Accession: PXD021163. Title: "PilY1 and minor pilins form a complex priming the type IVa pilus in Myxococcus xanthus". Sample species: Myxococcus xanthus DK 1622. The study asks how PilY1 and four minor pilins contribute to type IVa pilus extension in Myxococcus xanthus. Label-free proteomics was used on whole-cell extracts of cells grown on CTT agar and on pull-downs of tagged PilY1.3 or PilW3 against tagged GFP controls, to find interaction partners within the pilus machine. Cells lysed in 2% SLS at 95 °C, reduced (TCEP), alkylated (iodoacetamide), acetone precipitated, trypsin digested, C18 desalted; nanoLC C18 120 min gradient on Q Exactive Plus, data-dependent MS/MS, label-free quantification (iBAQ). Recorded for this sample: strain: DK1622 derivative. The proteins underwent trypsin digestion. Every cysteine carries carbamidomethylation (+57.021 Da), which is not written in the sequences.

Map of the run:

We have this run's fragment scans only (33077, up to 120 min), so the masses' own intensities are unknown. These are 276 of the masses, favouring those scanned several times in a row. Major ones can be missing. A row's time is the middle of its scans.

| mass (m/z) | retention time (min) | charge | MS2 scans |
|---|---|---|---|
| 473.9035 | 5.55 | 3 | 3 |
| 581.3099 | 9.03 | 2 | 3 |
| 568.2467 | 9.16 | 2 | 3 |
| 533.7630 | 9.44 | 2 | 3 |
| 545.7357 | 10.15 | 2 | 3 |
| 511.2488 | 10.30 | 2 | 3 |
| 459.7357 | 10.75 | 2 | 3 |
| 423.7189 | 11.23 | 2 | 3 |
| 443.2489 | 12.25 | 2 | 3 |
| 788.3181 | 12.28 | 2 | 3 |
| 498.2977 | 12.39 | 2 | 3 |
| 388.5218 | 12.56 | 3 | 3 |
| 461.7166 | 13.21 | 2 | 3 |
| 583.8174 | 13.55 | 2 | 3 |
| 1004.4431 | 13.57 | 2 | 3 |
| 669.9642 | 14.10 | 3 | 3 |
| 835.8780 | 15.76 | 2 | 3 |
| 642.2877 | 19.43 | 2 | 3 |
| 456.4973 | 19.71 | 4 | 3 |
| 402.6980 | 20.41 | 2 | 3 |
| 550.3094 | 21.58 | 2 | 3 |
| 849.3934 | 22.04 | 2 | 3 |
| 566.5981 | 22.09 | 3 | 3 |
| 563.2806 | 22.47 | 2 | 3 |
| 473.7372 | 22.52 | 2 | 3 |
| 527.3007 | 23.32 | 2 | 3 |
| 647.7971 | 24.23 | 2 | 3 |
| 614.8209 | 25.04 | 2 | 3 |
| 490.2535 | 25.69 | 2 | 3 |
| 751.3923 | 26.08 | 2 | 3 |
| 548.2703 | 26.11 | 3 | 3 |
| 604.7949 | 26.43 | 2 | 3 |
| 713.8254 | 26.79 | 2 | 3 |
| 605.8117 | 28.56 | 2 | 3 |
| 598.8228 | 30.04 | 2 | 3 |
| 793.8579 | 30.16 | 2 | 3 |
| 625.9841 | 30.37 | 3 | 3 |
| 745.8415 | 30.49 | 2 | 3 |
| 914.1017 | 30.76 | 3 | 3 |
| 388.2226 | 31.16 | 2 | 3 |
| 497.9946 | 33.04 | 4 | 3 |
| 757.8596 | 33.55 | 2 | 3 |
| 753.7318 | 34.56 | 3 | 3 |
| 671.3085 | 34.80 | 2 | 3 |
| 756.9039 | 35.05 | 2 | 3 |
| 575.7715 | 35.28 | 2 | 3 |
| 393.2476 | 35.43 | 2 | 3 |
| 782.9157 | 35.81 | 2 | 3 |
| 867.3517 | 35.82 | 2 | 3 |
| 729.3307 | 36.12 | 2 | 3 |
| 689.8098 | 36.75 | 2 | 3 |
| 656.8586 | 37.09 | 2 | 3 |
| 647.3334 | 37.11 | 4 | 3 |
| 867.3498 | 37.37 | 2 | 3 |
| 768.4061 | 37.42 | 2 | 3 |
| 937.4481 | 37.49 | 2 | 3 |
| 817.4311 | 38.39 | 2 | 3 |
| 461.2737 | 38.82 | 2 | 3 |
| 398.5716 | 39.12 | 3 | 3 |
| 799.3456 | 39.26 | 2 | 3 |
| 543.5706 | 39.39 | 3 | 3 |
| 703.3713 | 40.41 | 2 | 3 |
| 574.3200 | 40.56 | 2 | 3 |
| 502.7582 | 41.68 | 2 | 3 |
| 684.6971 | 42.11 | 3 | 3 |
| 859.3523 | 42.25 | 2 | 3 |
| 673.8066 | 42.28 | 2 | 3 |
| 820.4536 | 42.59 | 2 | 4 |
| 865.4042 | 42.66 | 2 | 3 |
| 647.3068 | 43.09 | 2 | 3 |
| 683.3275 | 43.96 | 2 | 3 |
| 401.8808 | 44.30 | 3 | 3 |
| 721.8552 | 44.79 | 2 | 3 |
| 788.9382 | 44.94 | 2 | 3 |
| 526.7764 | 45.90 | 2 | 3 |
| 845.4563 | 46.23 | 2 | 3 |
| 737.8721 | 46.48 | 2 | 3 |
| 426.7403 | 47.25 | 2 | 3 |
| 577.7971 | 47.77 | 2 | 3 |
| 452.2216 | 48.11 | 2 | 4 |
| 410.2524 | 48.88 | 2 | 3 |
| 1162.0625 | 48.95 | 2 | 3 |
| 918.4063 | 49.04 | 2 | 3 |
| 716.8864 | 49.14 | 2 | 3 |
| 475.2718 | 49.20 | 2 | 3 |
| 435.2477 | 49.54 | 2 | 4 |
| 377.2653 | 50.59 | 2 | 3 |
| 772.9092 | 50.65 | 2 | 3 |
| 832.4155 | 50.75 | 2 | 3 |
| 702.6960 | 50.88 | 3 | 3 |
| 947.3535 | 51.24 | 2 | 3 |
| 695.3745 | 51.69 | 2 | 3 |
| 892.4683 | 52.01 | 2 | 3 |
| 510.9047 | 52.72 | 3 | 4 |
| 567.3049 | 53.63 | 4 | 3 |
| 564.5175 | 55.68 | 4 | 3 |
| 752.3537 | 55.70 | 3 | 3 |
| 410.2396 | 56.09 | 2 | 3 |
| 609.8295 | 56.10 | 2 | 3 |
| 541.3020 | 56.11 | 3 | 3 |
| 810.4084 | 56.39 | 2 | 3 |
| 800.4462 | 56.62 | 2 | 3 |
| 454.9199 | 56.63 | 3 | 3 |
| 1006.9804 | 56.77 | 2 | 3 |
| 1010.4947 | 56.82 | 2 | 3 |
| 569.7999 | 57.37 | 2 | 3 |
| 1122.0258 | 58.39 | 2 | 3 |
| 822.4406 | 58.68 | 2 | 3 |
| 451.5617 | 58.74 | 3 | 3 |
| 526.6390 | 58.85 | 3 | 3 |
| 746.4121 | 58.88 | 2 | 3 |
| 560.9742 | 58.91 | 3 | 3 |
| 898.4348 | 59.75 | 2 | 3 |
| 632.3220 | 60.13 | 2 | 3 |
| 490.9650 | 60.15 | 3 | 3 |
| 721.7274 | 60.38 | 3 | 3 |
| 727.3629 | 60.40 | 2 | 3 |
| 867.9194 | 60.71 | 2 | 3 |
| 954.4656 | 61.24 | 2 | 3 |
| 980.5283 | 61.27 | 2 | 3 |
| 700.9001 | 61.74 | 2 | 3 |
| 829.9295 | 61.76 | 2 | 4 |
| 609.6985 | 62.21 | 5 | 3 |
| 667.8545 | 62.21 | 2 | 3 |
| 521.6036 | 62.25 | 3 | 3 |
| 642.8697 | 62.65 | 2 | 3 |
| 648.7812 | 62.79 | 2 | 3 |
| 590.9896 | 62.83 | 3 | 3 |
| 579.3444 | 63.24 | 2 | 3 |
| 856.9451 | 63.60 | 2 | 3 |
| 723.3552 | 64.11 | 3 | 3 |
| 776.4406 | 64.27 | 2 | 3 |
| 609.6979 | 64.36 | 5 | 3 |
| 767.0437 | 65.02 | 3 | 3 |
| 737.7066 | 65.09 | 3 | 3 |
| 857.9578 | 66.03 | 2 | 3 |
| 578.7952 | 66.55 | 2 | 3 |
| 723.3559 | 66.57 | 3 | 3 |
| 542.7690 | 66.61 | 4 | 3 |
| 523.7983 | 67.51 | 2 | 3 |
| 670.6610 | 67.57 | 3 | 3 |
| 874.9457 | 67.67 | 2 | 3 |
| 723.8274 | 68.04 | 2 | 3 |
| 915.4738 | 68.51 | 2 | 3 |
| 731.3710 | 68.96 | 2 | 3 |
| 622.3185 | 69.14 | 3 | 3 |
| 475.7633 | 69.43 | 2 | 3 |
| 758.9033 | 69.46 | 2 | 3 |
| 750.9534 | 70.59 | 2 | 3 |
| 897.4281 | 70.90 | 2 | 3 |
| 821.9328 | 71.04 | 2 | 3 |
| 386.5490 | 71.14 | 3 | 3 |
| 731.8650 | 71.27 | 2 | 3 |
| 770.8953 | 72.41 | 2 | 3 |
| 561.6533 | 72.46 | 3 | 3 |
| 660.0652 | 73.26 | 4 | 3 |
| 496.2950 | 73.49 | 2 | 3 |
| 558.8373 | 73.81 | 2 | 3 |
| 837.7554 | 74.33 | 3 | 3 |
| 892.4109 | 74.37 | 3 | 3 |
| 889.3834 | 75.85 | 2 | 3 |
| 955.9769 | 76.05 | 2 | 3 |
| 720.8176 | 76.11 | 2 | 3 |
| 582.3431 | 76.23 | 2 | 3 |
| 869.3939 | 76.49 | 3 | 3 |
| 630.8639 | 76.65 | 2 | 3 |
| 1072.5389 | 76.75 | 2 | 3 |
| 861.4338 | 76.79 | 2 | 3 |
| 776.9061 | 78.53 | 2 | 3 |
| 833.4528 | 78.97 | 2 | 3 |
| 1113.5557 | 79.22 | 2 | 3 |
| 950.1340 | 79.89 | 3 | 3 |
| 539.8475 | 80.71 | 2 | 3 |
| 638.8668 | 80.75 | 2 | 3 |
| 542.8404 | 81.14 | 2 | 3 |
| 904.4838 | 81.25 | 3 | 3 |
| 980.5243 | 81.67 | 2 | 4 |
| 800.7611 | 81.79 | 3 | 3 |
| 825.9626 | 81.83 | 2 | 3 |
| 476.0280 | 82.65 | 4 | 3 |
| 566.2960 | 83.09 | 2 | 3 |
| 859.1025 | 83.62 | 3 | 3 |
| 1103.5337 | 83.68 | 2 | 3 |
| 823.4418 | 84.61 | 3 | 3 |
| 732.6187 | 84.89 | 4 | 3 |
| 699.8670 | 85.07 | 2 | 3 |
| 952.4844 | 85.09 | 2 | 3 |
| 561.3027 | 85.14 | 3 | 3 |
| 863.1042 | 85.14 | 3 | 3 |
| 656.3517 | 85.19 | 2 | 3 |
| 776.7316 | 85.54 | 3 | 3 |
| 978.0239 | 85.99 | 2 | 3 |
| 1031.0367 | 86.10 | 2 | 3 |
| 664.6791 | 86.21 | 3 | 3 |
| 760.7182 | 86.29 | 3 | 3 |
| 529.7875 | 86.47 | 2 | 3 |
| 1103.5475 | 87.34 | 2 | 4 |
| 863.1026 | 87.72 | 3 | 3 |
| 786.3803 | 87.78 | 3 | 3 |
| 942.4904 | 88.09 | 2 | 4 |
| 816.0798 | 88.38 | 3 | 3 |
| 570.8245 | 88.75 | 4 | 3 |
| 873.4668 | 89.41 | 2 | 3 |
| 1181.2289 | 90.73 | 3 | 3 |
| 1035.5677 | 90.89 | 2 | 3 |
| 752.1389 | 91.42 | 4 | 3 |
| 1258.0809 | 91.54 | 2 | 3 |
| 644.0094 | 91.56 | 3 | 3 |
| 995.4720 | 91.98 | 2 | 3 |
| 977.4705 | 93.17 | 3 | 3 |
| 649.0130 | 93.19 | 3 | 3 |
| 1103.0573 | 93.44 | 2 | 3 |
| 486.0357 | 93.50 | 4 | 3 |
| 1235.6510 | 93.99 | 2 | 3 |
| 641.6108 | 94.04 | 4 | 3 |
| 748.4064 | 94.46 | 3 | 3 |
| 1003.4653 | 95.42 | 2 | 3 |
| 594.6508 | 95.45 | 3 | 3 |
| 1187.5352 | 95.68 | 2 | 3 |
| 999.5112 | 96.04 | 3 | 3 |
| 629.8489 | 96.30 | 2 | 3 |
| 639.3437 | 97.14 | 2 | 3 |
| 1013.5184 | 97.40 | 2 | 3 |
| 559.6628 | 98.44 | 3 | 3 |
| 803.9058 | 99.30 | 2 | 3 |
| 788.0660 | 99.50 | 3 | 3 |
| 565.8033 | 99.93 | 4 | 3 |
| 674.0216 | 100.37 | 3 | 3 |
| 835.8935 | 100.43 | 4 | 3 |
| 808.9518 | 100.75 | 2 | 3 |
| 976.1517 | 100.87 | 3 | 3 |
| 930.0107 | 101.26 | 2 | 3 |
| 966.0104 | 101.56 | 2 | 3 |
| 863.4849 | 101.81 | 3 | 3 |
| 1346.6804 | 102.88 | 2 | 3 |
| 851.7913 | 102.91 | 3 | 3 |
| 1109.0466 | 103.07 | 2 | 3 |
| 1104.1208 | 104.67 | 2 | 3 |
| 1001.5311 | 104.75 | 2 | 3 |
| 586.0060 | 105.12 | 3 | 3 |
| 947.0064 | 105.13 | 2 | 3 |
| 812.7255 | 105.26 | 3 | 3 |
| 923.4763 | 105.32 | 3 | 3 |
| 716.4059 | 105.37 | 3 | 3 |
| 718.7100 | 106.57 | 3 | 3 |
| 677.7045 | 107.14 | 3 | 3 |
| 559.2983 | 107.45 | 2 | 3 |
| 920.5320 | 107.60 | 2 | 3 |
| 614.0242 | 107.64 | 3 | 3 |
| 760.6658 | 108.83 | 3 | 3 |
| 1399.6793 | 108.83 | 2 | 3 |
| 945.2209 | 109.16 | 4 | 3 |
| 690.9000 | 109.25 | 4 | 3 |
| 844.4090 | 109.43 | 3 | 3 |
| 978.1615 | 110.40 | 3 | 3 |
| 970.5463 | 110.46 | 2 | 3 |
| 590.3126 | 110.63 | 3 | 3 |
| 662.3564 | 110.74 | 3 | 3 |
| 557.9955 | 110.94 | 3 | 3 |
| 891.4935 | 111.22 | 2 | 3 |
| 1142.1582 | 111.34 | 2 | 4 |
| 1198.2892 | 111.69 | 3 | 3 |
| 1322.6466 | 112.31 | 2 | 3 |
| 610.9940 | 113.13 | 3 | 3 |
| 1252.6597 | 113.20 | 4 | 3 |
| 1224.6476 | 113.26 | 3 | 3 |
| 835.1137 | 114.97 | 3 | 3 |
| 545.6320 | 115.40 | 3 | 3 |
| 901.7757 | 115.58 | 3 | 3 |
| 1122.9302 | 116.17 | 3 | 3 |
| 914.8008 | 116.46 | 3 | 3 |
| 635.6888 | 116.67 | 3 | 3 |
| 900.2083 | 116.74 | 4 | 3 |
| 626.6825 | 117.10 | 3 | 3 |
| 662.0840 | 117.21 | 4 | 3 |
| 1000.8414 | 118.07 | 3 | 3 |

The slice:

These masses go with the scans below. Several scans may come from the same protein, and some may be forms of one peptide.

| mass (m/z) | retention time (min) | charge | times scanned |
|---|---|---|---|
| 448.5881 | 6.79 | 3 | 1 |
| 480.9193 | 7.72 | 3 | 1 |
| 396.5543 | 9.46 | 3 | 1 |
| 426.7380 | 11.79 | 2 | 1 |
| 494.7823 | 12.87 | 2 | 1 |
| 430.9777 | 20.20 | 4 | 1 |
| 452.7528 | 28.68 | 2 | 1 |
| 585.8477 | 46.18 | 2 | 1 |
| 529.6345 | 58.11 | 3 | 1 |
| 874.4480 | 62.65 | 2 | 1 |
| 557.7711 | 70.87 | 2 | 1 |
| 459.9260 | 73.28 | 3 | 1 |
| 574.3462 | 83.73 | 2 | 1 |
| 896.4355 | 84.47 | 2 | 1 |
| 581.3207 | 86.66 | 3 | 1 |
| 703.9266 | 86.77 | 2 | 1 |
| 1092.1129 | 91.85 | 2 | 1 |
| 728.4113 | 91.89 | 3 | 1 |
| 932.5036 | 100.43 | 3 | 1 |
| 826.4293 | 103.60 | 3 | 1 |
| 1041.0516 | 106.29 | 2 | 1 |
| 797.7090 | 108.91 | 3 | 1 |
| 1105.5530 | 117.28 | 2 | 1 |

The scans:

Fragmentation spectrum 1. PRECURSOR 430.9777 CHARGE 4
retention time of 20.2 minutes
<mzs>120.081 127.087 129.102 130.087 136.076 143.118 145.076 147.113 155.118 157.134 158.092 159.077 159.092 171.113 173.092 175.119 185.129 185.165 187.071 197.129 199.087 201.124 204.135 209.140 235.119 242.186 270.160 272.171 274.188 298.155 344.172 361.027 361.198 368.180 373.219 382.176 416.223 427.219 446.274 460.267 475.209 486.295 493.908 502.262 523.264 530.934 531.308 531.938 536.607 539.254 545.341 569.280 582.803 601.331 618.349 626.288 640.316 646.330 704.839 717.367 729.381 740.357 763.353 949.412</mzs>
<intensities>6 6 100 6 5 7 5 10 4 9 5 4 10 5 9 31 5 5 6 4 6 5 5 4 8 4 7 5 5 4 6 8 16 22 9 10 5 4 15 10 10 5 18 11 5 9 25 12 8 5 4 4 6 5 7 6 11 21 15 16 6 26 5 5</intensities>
Peak labels: y1-NH3 = 158.092, imm(W) = 159.092, y1 = 175.119, b2 = 242.186, y2-NH3 = 344.172, y2 = 361.198, y3 = 460.267, y13+++ = 493.908, y4 = 531.308, y14+++ = 536.607, y10++ = 582.803, y11++ = 640.316, y5 = 646.330, y12++ = 704.839, y6 = 717.367, y13++ = 740.357
Proposed peptide: LKAEDRPGHADAVWR 99%

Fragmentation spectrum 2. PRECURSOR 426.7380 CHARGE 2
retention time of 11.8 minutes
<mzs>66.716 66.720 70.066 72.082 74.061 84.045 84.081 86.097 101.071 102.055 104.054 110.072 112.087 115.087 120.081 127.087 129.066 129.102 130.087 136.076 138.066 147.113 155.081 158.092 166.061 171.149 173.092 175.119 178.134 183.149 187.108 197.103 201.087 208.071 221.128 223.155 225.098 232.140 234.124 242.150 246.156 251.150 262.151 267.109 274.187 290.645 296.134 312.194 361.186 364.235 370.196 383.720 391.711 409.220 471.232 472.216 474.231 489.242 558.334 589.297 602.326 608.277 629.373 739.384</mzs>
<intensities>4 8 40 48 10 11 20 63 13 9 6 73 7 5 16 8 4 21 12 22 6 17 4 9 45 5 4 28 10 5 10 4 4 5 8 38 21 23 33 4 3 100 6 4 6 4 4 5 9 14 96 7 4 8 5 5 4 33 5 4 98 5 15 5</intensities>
Peak labels: imm(E-H2O) = 84.045, imm(L/I) = 86.097, imm(Q) = 101.071, imm(E) = 102.055, imm(H) = 110.072, imm(R-NH3) = 112.087, y1-NH3 = 158.092, y1 = 175.119, a2 = 223.155, y2 = 232.140, internal LQ = 242.150, b2 = 251.150, y3 = 361.186, b3 = 364.235, y6++ = 370.196, y4-H2O = 471.232, y4-NH3 = 472.216, y4 = 489.242, y5 = 602.326, y6 = 739.384
Proposed peptide: LHLQEGR 99%

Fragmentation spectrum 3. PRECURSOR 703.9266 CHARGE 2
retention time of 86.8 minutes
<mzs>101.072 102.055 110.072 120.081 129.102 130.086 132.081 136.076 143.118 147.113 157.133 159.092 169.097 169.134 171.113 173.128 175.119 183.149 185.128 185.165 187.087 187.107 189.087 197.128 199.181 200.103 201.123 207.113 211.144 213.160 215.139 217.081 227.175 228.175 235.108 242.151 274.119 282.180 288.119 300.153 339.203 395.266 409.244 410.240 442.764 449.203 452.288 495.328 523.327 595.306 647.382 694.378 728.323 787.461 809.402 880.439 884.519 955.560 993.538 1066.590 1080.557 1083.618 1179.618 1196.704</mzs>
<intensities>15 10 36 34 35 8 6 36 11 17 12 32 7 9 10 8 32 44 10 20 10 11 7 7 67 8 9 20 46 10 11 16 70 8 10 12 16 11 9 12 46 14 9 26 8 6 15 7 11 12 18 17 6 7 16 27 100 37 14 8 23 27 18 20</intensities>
Peak labels: imm(Q) = 101.072, imm(E) = 102.055, y1 = 175.119, a2 = 183.149, b2 = 211.144, internal PLQ = 339.203, internal PLQA = 410.240, y8++ = 442.764, b4 = 452.288, a5 = 495.328, b5 = 523.327, y12++ = 647.382, y7 = 787.461, y8 = 884.519, y9 = 955.560, y10-NH3 = 1066.590, y10 = 1083.618, y11 = 1196.704
Proposed peptide: IPLQAPGLELLSR 90%
Apparently also in the isolation window: LLVSIADVGEYVK/2 at m/z 703.40, with y1 = 147.113, b2 = 227.175, y3 = 409.244, y5 = 595.306, y6 = 694.378, y7 = 809.402, y8 = 880.439, y10 = 1080.557

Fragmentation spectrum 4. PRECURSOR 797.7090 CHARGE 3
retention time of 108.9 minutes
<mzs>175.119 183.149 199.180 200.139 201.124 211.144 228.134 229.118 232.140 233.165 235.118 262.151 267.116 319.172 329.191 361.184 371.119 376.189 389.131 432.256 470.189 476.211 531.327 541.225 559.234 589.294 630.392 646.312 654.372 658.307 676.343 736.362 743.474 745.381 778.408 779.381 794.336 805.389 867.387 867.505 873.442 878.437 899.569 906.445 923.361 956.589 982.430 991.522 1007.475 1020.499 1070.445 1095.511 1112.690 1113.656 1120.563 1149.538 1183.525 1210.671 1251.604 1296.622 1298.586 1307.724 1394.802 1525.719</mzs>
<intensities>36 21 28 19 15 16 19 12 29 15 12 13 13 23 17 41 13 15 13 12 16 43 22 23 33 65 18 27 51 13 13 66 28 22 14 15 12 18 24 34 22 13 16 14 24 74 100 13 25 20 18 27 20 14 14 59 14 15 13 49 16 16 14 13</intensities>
Peak labels: y1 = 175.119, a2 = 199.180, y2 = 232.140, y3 = 361.184, internal FID = 376.189, y4 = 476.211, y5 = 589.294, y6 = 736.362, y8 = 982.430, b9 = 1020.499, y9 = 1095.511, b10 = 1149.538, b11 = 1296.622
Proposed peptide: LLPHLSEDDEFIDMFLDEGR 99%
Apparently also in the isolation window: DGDTVAVPLEGPQGVGGVLVVLGSR/3 at m/z 797.77, with y2 = 262.151, y3 = 319.172, b4 = 389.131, y4 = 432.256, y5 = 531.327, b6 = 559.234, y6 = 630.392, b7 = 658.307, y7 = 743.474, y9 = 899.569, y10 = 956.589

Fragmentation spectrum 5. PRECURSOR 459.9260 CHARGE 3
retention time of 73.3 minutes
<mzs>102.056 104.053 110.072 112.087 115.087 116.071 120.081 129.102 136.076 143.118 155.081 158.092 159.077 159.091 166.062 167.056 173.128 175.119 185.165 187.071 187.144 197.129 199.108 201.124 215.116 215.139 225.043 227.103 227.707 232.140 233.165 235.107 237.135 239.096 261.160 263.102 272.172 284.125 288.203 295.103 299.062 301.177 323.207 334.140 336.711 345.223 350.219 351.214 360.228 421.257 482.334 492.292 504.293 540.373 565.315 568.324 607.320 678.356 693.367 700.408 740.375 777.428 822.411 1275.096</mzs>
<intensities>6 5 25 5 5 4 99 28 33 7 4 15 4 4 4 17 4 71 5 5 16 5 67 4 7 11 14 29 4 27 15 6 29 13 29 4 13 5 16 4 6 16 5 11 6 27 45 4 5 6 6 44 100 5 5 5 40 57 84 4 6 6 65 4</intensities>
Peak labels: imm(H) = 110.072, imm(R-NH3) = 112.087, imm(F) = 120.081, internal PG = 155.081, y1-NH3 = 158.092, internal AD-CO = 159.077, y1 = 175.119, internal AD = 187.071, internal PV = 197.129, y2-NH3 = 215.116, y2 = 232.140, internal FI-CO = 233.165, internal DF-CO = 235.107, b2 = 237.135, internal FI = 261.160, internal DF = 263.102, b6++ = 301.177, internal ADF = 334.140, y3 = 345.223, b3 = 350.219, y4 = 492.292, b5 = 504.293, y5 = 607.320, y6 = 678.356, b7 = 700.408, y7 = 777.428
Proposed peptide: VHLPGPVADFIGR 99%

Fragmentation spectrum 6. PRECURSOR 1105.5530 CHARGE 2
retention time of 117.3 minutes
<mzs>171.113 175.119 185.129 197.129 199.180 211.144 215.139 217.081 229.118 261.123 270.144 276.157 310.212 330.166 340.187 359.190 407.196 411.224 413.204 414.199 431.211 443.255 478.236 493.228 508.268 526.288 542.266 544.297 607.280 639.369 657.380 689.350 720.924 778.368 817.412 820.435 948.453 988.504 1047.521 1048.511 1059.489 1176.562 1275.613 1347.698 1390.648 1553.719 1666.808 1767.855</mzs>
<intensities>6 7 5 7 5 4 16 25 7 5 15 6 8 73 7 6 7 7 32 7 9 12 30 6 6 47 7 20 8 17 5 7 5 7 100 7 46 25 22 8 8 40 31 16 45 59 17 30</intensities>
Peak labels: internal IT-H2O = 197.129, internal PL = 211.144, internal IT = 215.139, b2 = 217.081, internal DL = 229.118, y2 = 276.157, b3 = 330.166, internal PLE = 340.187, y3 = 407.196, internal PLEA = 411.224, b4 = 443.255, y4 = 478.236, internal TLYD = 493.228, b5-H2O = 526.288, internal PLEAM = 542.266, b5 = 544.297, y5 = 607.280, b6-H2O = 639.369, b6 = 657.380, y7 = 817.412, y8 = 948.453, y17-H2O++ = 988.504, y9 = 1047.521, y10 = 1176.562, y12 = 1390.648, y13 = 1553.719, y14 = 1666.808, y15 = 1767.855
Proposed peptide: TDLITLYDVEVMPLEAMEK 99%

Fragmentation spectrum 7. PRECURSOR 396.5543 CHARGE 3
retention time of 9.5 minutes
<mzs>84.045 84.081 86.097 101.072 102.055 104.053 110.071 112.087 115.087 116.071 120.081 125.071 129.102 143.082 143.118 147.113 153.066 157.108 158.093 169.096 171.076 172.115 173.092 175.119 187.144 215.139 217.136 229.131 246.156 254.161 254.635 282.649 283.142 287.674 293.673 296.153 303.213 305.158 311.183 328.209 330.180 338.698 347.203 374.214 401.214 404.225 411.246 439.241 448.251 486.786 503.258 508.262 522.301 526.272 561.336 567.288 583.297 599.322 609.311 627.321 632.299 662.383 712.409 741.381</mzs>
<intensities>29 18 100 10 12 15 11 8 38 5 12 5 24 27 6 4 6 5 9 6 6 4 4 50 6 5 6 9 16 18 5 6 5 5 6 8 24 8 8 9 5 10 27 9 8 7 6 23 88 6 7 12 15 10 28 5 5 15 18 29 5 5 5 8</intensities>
Peak labels: imm(Q-NH3) = 84.045, imm(L/I) = 86.097, imm(Q) = 101.072, imm(R-NH3) = 112.087, y1-H2O = 157.108, y1-NH3 = 158.093, internal TA = 173.092, y1 = 175.119, internal TI-CO = 187.144, internal TI = 215.139, y2-NH3 = 229.131, y2 = 246.156, b2 = 254.161, b5-H2O++ = 254.635, internal PGQ = 283.142, b6-H2O++ = 305.158, b3 = 311.183, y3-NH3 = 330.180, y3 = 347.203, a4 = 411.246, b4 = 439.241, y4 = 448.251, b5-H2O = 508.262, b5 = 526.272, y5 = 561.336, a6 = 599.322, b6-H2O = 609.311, b6 = 627.321, y6 = 662.383
Proposed peptide: RPGQSTITTAR 99%

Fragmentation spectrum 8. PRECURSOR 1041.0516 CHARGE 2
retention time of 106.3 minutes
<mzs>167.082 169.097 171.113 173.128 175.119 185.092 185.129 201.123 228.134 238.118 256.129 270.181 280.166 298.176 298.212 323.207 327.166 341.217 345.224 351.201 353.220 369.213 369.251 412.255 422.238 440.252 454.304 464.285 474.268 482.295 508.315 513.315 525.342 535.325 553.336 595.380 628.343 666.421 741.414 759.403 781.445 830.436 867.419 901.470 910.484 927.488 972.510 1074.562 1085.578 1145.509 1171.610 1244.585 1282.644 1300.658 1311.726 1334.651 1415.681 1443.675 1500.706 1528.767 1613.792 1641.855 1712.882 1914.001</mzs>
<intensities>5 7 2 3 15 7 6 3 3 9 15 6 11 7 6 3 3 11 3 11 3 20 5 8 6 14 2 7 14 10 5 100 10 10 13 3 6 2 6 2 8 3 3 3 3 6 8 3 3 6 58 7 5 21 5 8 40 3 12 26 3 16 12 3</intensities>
Peak labels: internal PS-H2O = 167.082, b2 = 169.097, internal GI = 171.113, internal SI-CO = 173.128, y1 = 175.119, internal PS = 185.092, internal IA = 185.129, internal SI = 201.123, a3 = 228.134, b3-H2O = 238.118, b3 = 256.129, internal PSI-H2O = 280.166, internal PSI = 298.176, internal IAL = 298.212, a4 = 341.217, y3 = 345.224, b4-H2O = 351.201, b4 = 369.213, a5 = 412.255, b5-H2O = 422.238, b5 = 440.252, internal PSIAL = 482.295, y5 = 513.315, a6 = 525.342, b6-H2O = 535.325, b6 = 553.336, internal PSIALL = 595.380, y6 = 628.343, b7 = 666.421, b8 = 781.445, b9 = 910.484, y9 = 927.488, y10 = 1074.562, y11 = 1171.610, y12-H2O = 1282.644, y12 = 1300.658, y13 = 1415.681, y14 = 1528.767, y15 = 1641.855, y16 = 1712.882
Proposed peptide: APSIALLDEPFGELDPAGIR 99%

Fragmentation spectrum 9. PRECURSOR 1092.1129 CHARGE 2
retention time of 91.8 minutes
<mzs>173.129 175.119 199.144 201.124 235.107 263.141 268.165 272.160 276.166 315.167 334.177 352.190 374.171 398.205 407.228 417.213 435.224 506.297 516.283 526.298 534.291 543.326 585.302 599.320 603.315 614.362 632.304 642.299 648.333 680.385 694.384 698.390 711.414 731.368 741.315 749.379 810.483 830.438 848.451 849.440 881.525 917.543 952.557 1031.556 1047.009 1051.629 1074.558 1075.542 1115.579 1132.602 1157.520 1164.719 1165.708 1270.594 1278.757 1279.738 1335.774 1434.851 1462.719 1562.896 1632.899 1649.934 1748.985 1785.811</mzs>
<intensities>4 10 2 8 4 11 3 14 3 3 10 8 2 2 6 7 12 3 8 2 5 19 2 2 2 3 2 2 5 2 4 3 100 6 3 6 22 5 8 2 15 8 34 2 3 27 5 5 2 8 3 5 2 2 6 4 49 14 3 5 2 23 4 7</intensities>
Peak labels: a2 = 173.129, y1 = 175.119, b2 = 201.124, internal AY = 235.107, internal YV = 263.141, internal AVP = 268.165, b3 = 272.160, y2 = 276.166, internal VSQ = 315.167, internal VAY = 334.177, a4 = 407.228, b4-H2O = 417.213, b4 = 435.224, a5 = 506.297, b5-H2O = 516.283, y5-NH3 = 526.298, b5 = 534.291, y5 = 543.326, b6-H2O = 603.315, y6 = 614.362, y7-NH3 = 694.384, y7 = 711.414, b7-H2O = 731.368, b7 = 749.379, y8 = 810.483, b8-H2O = 830.438, b8 = 848.451, y9 = 881.525, y10 = 952.557, y11 = 1051.629, b11-NH3 = 1115.579, b11 = 1132.602, y12 = 1164.719, y13 = 1278.757, y14 = 1335.774, y15 = 1434.851, y16 = 1562.896, y17-NH3 = 1632.899, y17 = 1649.934, y18 = 1748.985
Proposed peptide: TVAYVSQVGNLVAAVPAPGLTR 99%

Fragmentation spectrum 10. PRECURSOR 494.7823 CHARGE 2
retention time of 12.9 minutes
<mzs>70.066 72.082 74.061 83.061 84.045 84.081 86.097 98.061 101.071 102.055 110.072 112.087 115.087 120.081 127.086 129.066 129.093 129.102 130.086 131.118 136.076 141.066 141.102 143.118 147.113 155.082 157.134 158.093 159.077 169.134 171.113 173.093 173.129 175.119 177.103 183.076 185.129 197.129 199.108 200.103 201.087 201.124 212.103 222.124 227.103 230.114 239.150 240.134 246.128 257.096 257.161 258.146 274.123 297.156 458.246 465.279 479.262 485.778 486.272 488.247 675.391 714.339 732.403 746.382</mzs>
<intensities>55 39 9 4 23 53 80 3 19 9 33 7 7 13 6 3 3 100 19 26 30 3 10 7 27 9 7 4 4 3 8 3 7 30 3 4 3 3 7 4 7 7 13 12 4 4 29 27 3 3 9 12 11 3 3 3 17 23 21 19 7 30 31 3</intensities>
Peak labels: imm(P) = 70.066, imm(V) = 72.082, imm(Q-NH3) = 84.045, imm(K-NH3) = 84.081, a1 = 101.071, imm(F) = 120.081, y1-H2O = 129.102, y1-NH3 = 130.086, y1 = 147.113, b2-H2O = 239.150, y4++ = 240.134, b2 = 257.161, y2-NH3 = 258.146, b3-NH3 = 297.156, y4 = 479.262, precursor-H2O++ = 485.778, precursor-NH3++ = 486.272, y7 = 732.403
Proposed peptide: QKGPVGFQK 99%

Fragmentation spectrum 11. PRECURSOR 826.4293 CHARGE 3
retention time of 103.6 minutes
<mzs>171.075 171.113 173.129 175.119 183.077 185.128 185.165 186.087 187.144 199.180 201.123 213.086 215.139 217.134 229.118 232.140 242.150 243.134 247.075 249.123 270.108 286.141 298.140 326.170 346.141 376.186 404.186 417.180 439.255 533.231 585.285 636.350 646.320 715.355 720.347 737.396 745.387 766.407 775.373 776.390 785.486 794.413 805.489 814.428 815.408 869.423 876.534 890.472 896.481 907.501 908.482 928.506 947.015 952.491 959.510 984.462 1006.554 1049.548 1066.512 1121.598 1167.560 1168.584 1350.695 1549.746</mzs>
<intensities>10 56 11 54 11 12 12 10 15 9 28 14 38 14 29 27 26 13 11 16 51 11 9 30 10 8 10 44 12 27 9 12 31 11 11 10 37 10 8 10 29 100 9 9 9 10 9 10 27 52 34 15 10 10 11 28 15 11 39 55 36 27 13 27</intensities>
Peak labels: y1 = 175.119, y2 = 232.140, b2 = 242.150, internal PGD = 270.108, internal GDI = 286.141, internal PDL = 326.170, y4 = 404.186, internal PDLL = 439.255, y5 = 533.231, y6 = 646.320, y7 = 745.387, y15++ = 775.373, b8 = 928.506, y10 = 1066.512, y11 = 1167.560, y15 = 1549.746
Proposed peptide: IQFTPDLLPGDITGTYVLEGDGR 90%

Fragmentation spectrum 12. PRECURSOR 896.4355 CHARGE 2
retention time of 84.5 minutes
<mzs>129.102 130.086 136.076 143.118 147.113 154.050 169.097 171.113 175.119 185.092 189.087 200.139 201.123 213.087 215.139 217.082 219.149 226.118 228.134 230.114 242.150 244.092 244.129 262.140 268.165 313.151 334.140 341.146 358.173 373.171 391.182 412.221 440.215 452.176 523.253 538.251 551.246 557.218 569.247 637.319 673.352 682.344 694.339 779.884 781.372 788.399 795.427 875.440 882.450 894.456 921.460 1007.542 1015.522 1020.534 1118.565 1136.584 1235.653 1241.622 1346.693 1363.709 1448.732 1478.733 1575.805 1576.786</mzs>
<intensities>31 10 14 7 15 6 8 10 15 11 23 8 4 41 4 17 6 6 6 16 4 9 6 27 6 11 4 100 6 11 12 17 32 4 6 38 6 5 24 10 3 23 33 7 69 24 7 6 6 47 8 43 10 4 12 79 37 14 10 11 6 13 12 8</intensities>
Peak labels: y1-H2O = 129.102, y1-NH3 = 130.086, y1 = 147.113, internal PD-CO = 185.092, a2 = 189.087, internal QV-CO = 200.139, internal LS = 201.123, internal PD = 213.087, b2 = 217.082, internal QV = 228.134, internal DQ = 244.092, y2-H2O = 244.129, y2 = 262.140, internal PDQ = 341.146, y3-H2O = 373.171, y3 = 391.182, internal PDQV = 440.215, y4 = 538.251, b5 = 557.218, y5 = 637.319, y12-H2O++ = 673.352, internal PDQVEL = 682.344, y6 = 694.339, y14-NH3++ = 779.884, y7 = 781.372, y14++ = 788.399, y8 = 894.456, y9 = 1007.542, y10-H2O = 1118.565, y10 = 1136.584, y11 = 1235.653, y12-NH3 = 1346.693, y12 = 1363.709, y13 = 1478.733
Proposed peptide: SEPDQVELLSGVFEDK 50% or SEPDQVEILSGVFEDK 50%
The I/L forms fit the peaks equally well.

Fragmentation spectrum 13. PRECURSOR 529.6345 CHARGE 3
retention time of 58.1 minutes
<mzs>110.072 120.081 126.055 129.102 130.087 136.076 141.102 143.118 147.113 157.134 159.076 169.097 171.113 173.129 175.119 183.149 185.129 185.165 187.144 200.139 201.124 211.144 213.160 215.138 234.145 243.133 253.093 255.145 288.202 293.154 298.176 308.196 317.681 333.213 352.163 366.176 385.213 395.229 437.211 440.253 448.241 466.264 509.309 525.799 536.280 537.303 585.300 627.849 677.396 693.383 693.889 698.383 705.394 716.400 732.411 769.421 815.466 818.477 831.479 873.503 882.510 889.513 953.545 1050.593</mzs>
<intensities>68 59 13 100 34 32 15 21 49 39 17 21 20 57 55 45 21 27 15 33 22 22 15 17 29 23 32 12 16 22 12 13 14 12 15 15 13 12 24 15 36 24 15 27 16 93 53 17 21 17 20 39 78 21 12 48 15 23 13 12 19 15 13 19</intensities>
Peak labels: imm(H) = 110.072, y1-H2O = 129.102, y1-NH3 = 130.087, internal AP-CO = 141.102, y1 = 147.113, internal AL-CO = 157.134, internal SA = 159.076, internal AP = 169.097, internal LS-CO = 173.129, internal PL-CO = 183.149, internal AL = 185.129, internal LS = 201.124, internal PL = 211.144, y2 = 234.145, internal HD = 253.093, y5++ = 293.154, internal PLS = 298.176, b3 = 308.196, y3 = 333.213, internal HDV = 352.163, internal LHD = 366.176, y7++ = 385.213, b4 = 395.229, internal ALHD = 437.211, internal PLSAA = 440.253, y4 = 448.241, b5 = 466.264, a6 = 509.309, y10++ = 525.799, b6 = 537.303, y5 = 585.300, b13++ = 627.849, a8 = 677.396, y6 = 698.383, b8 = 705.394, y7 = 769.421, b9 = 818.477, y8 = 882.510, b10 = 889.513, y9 = 953.545, y10 = 1050.593
Proposed peptide: PPLSAAPALALHDVSK 99%

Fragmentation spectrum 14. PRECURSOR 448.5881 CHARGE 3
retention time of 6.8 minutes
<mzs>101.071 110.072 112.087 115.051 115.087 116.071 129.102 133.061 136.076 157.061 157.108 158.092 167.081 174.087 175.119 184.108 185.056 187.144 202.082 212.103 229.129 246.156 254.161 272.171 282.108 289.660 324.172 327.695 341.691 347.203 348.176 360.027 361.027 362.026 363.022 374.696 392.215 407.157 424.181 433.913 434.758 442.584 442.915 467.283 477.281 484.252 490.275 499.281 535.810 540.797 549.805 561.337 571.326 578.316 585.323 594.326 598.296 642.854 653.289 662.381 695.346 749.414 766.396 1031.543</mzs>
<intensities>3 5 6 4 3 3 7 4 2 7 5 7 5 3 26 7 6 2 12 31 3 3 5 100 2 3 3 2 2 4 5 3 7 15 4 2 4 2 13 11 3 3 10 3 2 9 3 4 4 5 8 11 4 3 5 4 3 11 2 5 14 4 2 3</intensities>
Relative to scan 7, this peptide measures about 156.10 Da heavier. The peaks in common include that scan's y1, y2, y3, y5 and y6. Shifted by that mass: that scan's b3 to 467.283 (b4 here).
Peak labels: imm(Q) = 101.071, imm(R-NH3) = 112.087, b2++ = 157.108, y1-NH3 = 158.092, y1 = 175.119, y2-NH3 = 229.129, y2 = 246.156, internal RP = 254.161, b5-NH3++ = 289.660, b6++ = 341.691, y3 = 347.203, b7++ = 392.215, precursor-H2O+++ = 442.584, precursor-NH3+++ = 442.915, b4 = 467.283, b9-H2O++ = 490.275, b9++ = 499.281, b10-H2O++ = 540.797, b10++ = 549.805, y5 = 561.337, b5-NH3 = 578.316, b11++ = 585.323, y11++ = 594.326, y6 = 662.381, y7 = 749.414, b7-NH3 = 766.396, y10 = 1031.543
Proposed peptide: RRPGQSTITTAR 99%

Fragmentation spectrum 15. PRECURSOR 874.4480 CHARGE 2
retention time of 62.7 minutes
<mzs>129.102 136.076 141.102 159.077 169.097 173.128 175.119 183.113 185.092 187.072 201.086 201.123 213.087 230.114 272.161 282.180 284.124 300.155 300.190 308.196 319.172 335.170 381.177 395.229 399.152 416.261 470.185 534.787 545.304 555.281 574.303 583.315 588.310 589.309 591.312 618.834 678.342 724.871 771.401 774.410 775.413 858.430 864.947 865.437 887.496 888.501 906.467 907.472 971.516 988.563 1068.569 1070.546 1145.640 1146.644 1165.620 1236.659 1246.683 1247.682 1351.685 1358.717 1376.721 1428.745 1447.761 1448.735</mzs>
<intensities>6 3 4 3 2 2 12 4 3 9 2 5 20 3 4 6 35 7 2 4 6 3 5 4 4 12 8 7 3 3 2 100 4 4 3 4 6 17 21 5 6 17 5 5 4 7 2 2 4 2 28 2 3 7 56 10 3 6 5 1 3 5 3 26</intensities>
Peak labels: internal AP-CO = 141.102, a2 = 159.077, internal AP = 169.097, y1 = 175.119, internal SP = 185.092, b2 = 187.072, internal PD = 213.087, a3 = 272.161, internal AIP = 282.180, internal PDA = 284.124, b3 = 300.155, internal PPL = 308.196, internal PDAP = 381.177, internal PPLS = 395.229, y3 = 416.261, y9++ = 534.787, y4 = 545.304, y10-H2O++ = 574.303, y10++ = 583.315, internal PDAPPL = 591.312, y11++ = 618.834, y13++ = 724.871, y6 = 771.401, y7 = 858.430, precursor-H2O++ = 865.437, y8 = 971.516, y9 = 1068.569, y10 = 1165.620, y11 = 1236.659, y12 = 1351.685, y13 = 1448.735
Proposed peptide: DAIPDAPPLSPEEQIR 99%
Apparently also in the isolation window: VTVAETGTVLSVGDGIAR/2 at m/z 872.97, with b2 = 201.123, b3 = 300.190, y6 = 588.310, y8 = 774.410, y9 = 887.496

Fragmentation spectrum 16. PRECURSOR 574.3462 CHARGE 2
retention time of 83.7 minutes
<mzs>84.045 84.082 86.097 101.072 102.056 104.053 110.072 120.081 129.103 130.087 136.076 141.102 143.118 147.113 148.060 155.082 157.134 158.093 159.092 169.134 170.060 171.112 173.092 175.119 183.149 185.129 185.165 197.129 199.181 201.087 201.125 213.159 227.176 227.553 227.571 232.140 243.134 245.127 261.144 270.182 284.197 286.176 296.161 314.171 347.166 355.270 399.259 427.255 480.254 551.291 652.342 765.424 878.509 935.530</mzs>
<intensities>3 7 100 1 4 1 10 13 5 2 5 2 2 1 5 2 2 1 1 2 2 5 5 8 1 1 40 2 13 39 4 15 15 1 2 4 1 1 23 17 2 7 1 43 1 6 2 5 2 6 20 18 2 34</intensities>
Peak labels: imm(L/I) = 86.097, imm(F) = 120.081, internal GL-CO = 143.118, internal TA-H2O = 155.082, y1-NH3 = 158.093, internal GL = 171.112, internal TA = 173.092, y1 = 175.119, a2 = 185.165, internal LL-CO = 199.181, b2 = 213.159, internal LL = 227.176, y2-NH3 = 245.127, b3 = 270.182, internal GLL = 284.197, internal LTA = 286.176, internal LLTA = 399.259, y4 = 480.254, y5 = 551.291, y6 = 652.342, y7 = 765.424, y8 = 878.509, y9 = 935.530
Proposed peptide: LVGLLTAAFSR 99%

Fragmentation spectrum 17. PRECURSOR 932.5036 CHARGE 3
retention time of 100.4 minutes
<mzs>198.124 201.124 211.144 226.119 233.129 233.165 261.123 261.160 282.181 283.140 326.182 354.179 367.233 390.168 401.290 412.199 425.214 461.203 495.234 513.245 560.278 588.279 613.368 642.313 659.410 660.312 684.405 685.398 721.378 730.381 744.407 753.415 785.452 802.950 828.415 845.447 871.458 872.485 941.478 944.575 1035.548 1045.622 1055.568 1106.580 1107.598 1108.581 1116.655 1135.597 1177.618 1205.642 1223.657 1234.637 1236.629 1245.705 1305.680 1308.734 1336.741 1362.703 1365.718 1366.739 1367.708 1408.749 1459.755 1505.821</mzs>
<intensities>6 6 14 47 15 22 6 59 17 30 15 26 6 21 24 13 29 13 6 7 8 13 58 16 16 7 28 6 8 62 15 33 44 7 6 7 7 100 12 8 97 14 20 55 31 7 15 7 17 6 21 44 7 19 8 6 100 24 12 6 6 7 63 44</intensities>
Peak labels: internal PQ-CO = 198.124, internal PI = 211.144, internal PQ = 226.119, internal PAL = 282.181, internal PGAG = 283.140, internal PGAGA = 354.179, y3 = 401.290, internal PQW = 412.199, internal PGAGAA = 425.214, internal PQWT = 513.245, y5 = 613.368, internal PQWTF = 660.312, y6 = 684.405, y15-H2O++ = 721.378, y15++ = 730.381, y7 = 785.452, y8 = 872.485, y9 = 1035.548, b9 = 1055.568, y10 = 1106.580, b10-NH3 = 1135.597, y11 = 1177.618, b11-H2O = 1205.642, b11 = 1223.657, y12 = 1234.637, y13 = 1305.680, b12 = 1336.741, y14 = 1362.703, y15 = 1459.755
Proposed peptide: GKPIPQWTFPALPGAGAAYSTAPDLLR 99%
Apparently also in the isolation window: IFVPYEATATLGAVATLK/2 at m/z 933.03, with b2 = 261.160, y7 = 659.410, y10 = 944.575, y11 = 1045.622, y13 = 1245.705, y15 = 1505.821

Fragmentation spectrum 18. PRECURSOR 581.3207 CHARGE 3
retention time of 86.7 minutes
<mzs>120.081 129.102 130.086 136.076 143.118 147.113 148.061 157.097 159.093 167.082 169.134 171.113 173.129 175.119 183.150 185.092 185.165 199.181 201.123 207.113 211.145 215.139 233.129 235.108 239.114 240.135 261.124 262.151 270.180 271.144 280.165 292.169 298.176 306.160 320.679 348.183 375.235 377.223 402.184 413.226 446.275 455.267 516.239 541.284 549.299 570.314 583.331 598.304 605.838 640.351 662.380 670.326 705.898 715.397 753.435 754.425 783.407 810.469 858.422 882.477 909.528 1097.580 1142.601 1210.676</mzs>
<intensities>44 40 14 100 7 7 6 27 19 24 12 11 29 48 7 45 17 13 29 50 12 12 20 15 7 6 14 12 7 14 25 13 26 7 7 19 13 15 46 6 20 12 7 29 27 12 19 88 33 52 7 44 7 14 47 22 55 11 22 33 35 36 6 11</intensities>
Peak labels: internal GV-CO = 129.102, imm(Y) = 136.076, internal LG-CO = 143.118, internal GV = 157.097, internal PS-H2O = 167.082, internal LG = 171.113, internal SI-CO = 173.129, y1 = 175.119, internal PS = 185.092, internal SI = 201.123, a2 = 207.113, b2 = 235.108, y2 = 262.151, internal GVL = 270.180, internal PSI-H2O = 280.165, y5++ = 292.169, internal PSI = 298.176, y6++ = 320.679, y3 = 375.235, y7++ = 377.223, y4 = 446.275, y9++ = 455.267, y11++ = 549.299, y5 = 583.331, y12++ = 605.838, y6 = 640.351, y13++ = 662.380, y14++ = 705.898, y7 = 753.435, y15++ = 754.425, y9 = 909.528, y11 = 1097.580, y12 = 1210.676
Proposed peptide: YAPSILGMGVLGHALSR 99%

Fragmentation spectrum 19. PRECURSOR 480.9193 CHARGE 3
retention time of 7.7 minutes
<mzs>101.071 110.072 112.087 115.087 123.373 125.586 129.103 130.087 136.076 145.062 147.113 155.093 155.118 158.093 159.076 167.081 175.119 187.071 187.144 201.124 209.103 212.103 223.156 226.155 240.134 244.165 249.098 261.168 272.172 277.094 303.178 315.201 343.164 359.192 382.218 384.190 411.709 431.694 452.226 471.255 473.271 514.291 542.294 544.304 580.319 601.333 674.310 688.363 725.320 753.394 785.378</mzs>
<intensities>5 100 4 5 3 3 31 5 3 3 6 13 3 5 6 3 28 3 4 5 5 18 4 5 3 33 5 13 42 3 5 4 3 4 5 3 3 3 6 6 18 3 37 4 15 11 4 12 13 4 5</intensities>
Peak labels: y1-H2O = 129.103, y1-NH3 = 130.087, y1 = 147.113, y2-H2O = 226.155, internal AAP = 240.134, y2 = 244.165, y3 = 315.201, internal AEAA = 343.164, b9-H2O++ = 411.709, b5 = 471.255, y5 = 473.271, b6 = 542.294, y6 = 544.304, y7 = 601.333, y8 = 688.363, b8 = 753.394, y9-NH3 = 785.378
Proposed peptide: KAEAAAPNSGASAAPK 99%

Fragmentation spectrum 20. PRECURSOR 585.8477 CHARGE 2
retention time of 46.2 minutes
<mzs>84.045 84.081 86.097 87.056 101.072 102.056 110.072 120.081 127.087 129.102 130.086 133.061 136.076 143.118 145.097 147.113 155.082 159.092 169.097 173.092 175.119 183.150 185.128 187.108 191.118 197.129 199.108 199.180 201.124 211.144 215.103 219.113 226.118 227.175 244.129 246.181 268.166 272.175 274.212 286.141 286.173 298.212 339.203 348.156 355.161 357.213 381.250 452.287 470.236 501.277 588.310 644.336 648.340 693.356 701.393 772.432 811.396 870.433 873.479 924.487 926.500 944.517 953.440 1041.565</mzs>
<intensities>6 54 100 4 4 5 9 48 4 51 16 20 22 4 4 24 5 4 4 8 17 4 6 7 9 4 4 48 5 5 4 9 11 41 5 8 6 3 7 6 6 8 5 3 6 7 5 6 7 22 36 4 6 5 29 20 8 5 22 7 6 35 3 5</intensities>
Peak labels: imm(L/I) = 86.097, internal AT-CO = 145.097, internal AT-H2O = 155.082, internal AT = 173.092, y1 = 175.119, internal LA = 185.128, internal PT = 199.108, a2 = 199.180, internal LS = 201.124, internal ATA-H2O = 226.118, b2 = 227.175, internal ATA = 244.129, internal SPT = 286.141, b3 = 298.212, internal LATA = 357.213, b4-H2O = 381.250, b5-H2O = 452.287, y5 = 501.277, y6 = 588.310, y7 = 701.393, y8 = 772.432, y9 = 873.479, y10-H2O = 926.500, y10 = 944.517
Proposed peptide: LLATALSPTAGR 99%

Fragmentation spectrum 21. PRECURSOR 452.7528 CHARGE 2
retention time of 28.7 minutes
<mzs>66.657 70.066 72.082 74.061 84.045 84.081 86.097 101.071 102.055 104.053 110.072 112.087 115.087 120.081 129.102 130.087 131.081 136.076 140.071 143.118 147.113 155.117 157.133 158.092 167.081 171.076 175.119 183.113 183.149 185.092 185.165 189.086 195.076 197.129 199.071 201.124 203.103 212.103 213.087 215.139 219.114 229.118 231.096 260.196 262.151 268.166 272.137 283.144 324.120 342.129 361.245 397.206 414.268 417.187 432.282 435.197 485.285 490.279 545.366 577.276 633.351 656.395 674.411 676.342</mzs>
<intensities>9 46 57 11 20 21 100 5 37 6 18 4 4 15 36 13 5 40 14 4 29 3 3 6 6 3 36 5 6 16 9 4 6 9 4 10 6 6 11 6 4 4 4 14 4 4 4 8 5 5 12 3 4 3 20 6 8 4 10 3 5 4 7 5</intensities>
Peak labels: imm(T) = 74.061, imm(E-H2O) = 84.045, imm(K-NH3) = 84.081, imm(L/I) = 86.097, a1 = 102.055, y1-H2O = 129.102, y1-NH3 = 130.087, y1 = 147.113, a2 = 203.103, b2-H2O = 213.087, b2 = 231.096, y2 = 260.196, b3-H2O = 342.129, y3 = 361.245, y4-H2O = 414.268, y4 = 432.282, y5 = 545.366, y6-H2O = 656.395, y6 = 674.411
Proposed peptide: ETELATLK 99%

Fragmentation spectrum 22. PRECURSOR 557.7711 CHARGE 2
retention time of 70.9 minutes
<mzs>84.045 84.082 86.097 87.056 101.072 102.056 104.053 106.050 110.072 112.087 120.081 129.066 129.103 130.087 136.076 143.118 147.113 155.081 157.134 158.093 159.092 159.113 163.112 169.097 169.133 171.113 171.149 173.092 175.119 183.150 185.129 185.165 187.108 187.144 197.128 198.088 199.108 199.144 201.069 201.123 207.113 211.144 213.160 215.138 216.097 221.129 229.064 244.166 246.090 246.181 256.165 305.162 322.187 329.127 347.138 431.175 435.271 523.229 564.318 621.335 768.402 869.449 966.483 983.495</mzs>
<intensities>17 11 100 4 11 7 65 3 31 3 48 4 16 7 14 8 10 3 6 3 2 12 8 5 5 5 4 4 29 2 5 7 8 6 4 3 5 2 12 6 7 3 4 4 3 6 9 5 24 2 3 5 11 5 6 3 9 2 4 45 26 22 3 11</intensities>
Peak labels: imm(E-H2O) = 84.045, imm(L/I) = 86.097, imm(N) = 87.056, imm(E) = 102.056, imm(M) = 104.053, imm(R-NH3) = 112.087, imm(F) = 120.081, y1-NH3 = 158.093, y1 = 175.119, internal NT-H2O = 198.088, internal NT = 216.097, b2-NH3 = 229.064, b2 = 246.090, y2-NH3 = 305.162, y2 = 322.187, b3-H2O = 329.127, b3 = 347.138, y3 = 435.271, y4 = 564.318, y5 = 621.335, y6 = 768.402, y7 = 869.449, y8 = 983.495
Proposed peptide: MNTFGELFR 99%

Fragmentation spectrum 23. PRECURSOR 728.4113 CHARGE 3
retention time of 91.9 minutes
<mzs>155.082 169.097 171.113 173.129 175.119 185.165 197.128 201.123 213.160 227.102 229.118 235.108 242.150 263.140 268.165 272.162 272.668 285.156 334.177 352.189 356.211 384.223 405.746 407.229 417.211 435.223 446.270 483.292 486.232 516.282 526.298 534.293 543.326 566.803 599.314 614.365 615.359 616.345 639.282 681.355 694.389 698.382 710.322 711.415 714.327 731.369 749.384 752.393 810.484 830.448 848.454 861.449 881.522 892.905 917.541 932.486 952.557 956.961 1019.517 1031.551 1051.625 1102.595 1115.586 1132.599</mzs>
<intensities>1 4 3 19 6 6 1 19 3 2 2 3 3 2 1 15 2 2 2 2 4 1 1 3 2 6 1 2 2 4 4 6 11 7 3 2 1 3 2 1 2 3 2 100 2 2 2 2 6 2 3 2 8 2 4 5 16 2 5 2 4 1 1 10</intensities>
The same neutral mass as scan 9, in a different charge state and at about the same time. The peaks in common include that scan's y1, y5, y6, y7, y8, y9, y10 and y11.
Peak labels: internal PG = 155.082, internal PA = 169.097, internal VA = 171.113, a2 = 173.129, y1 = 175.119, internal LV-CO = 185.165, internal VP = 197.128, b2 = 201.123, internal LV = 213.160, internal AY = 235.108, internal VAA = 242.150, internal YV = 263.140, internal AVP = 268.165, b3 = 272.162, internal QVG = 285.156, internal VAY = 334.177, y7++ = 356.211, internal VGNL = 384.223, y8++ = 405.746, a4 = 407.229, b4-H2O = 417.211, b4 = 435.223, y4 = 446.270, b5-H2O = 516.282, y5-NH3 = 526.298, b5 = 534.293, y5 = 543.326, y6 = 614.365, y7-NH3 = 694.389, y7 = 711.415, b7-H2O = 731.369, b7 = 749.384, y8 = 810.484, b8-H2O = 830.448, b8 = 848.454, y9 = 881.522, y10 = 952.557, b10 = 1019.517, y11 = 1051.625, b11 = 1132.599
Proposed peptide: TVAYVSQVGNLVAAVPAPGLTR 99%

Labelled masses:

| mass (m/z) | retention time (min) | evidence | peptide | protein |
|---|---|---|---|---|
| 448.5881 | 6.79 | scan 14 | RRPGQSTITTAR | aroC |
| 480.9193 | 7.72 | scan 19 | KAEAAAPNSGASAAPK | Uncharacterized protein (Q1D6Y9) |
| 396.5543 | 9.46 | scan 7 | RPGQSTITTAR | aroC |
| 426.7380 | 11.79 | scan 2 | LHLQEGR | ccmA |
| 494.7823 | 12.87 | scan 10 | QKGPVGFQK | Serine/threonine protein kinase (Q1CZR2) |
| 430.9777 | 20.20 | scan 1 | LKAEDRPGHADAVWR | aroC |
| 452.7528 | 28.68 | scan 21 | ETELATLK | Serine/threonine protein kinase (Q1CZR2) |
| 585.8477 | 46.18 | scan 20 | LLATALSPTAGR | ccmA |
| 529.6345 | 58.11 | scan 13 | PPLSAAPALALHDVSK | ccmA |
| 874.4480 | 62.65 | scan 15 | DAIPDAPPLSPEEQIR | Uncharacterized protein (Q1D6Y9) |
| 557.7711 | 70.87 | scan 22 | MNTFGELFR | aroC |
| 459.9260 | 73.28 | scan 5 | VHLPGPVADFIGR | ATPase, AAA family (Q1CYC4) |
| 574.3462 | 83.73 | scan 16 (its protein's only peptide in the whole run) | LVGLLTAAFSR | Peptidase, S1C (Protease Do) subfamily (Q1DFJ7) (rests on one peptide) |
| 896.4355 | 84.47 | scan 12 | SEPDQVELLSGVFEDK (I or L uncertain) | aroC |
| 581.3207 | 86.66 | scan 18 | YAPSILGMGVLGHALSR | Beta-lactamase (Q1D111) |
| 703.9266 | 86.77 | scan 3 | IPLQAPGLELLSR | Beta-lactamase (Q1D111) |
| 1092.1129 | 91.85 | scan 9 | TVAYVSQVGNLVAAVPAPGLTR | aroC |
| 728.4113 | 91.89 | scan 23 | TVAYVSQVGNLVAAVPAPGLTR | aroC |
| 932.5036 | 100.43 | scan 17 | GKPIPQWTFPALPGAGAAYSTAPDLLR | Beta-lactamase (Q1D111) |
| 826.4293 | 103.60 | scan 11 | IQFTPDLLPGDITGTYVLEGDGR | ATPase, AAA family (Q1CYC4) |
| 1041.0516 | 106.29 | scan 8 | APSIALLDEPFGELDPAGIR | ccmA |
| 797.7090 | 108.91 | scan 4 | LLPHLSEDDEFIDMFLDEGR | Serine/threonine protein kinase (Q1CZR2) |
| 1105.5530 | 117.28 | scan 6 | TDLITLYDVEVMPLEAMEK | Uncharacterized protein (Q1D6Y9) |

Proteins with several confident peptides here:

- Scans 1, 7, 9, 12, 14, 22 and 23: 6 peptides of Chorismate synthase (aroC, Q1D6K7). These scans cover residues 1-9, 46-73, 96-110 and 152-173 of its 339 residues.
- Scans 2, 8, 13 and 20: 4 peptides of Heme ABC exporter, ATP-binding protein CcmA (ccmA, Q1D7B6). These scans cover residues 2-17, 54-65, 156-175 and 209-215 of its 219 residues.
- Scans 3, 17 and 18: 3 peptides of Beta-lactamase (MXAN_5519, Q1D111). These scans cover residues 214-230, 273-299 and 387-399 of its 405 residues.
- Scans 4, 10 and 21: 3 peptides of Serine/threonine protein kinase (MXAN_5976, Q1CZR2). These scans cover residues 38-46, 53-72 and 236-243 of its 401 residues.
- Scans 5 and 11: 2 peptides of ATPase, AAA family (MXAN_6477, Q1CYC4). These scans cover residues 61-83 and 209-221 of its 316 residues.
- Scans 6, 15 and 19: 3 peptides of Uncharacterized protein (MXAN_3387, Q1D6Y9). These scans cover residues 49-64, 98-113 and 169-187 of its 236 residues.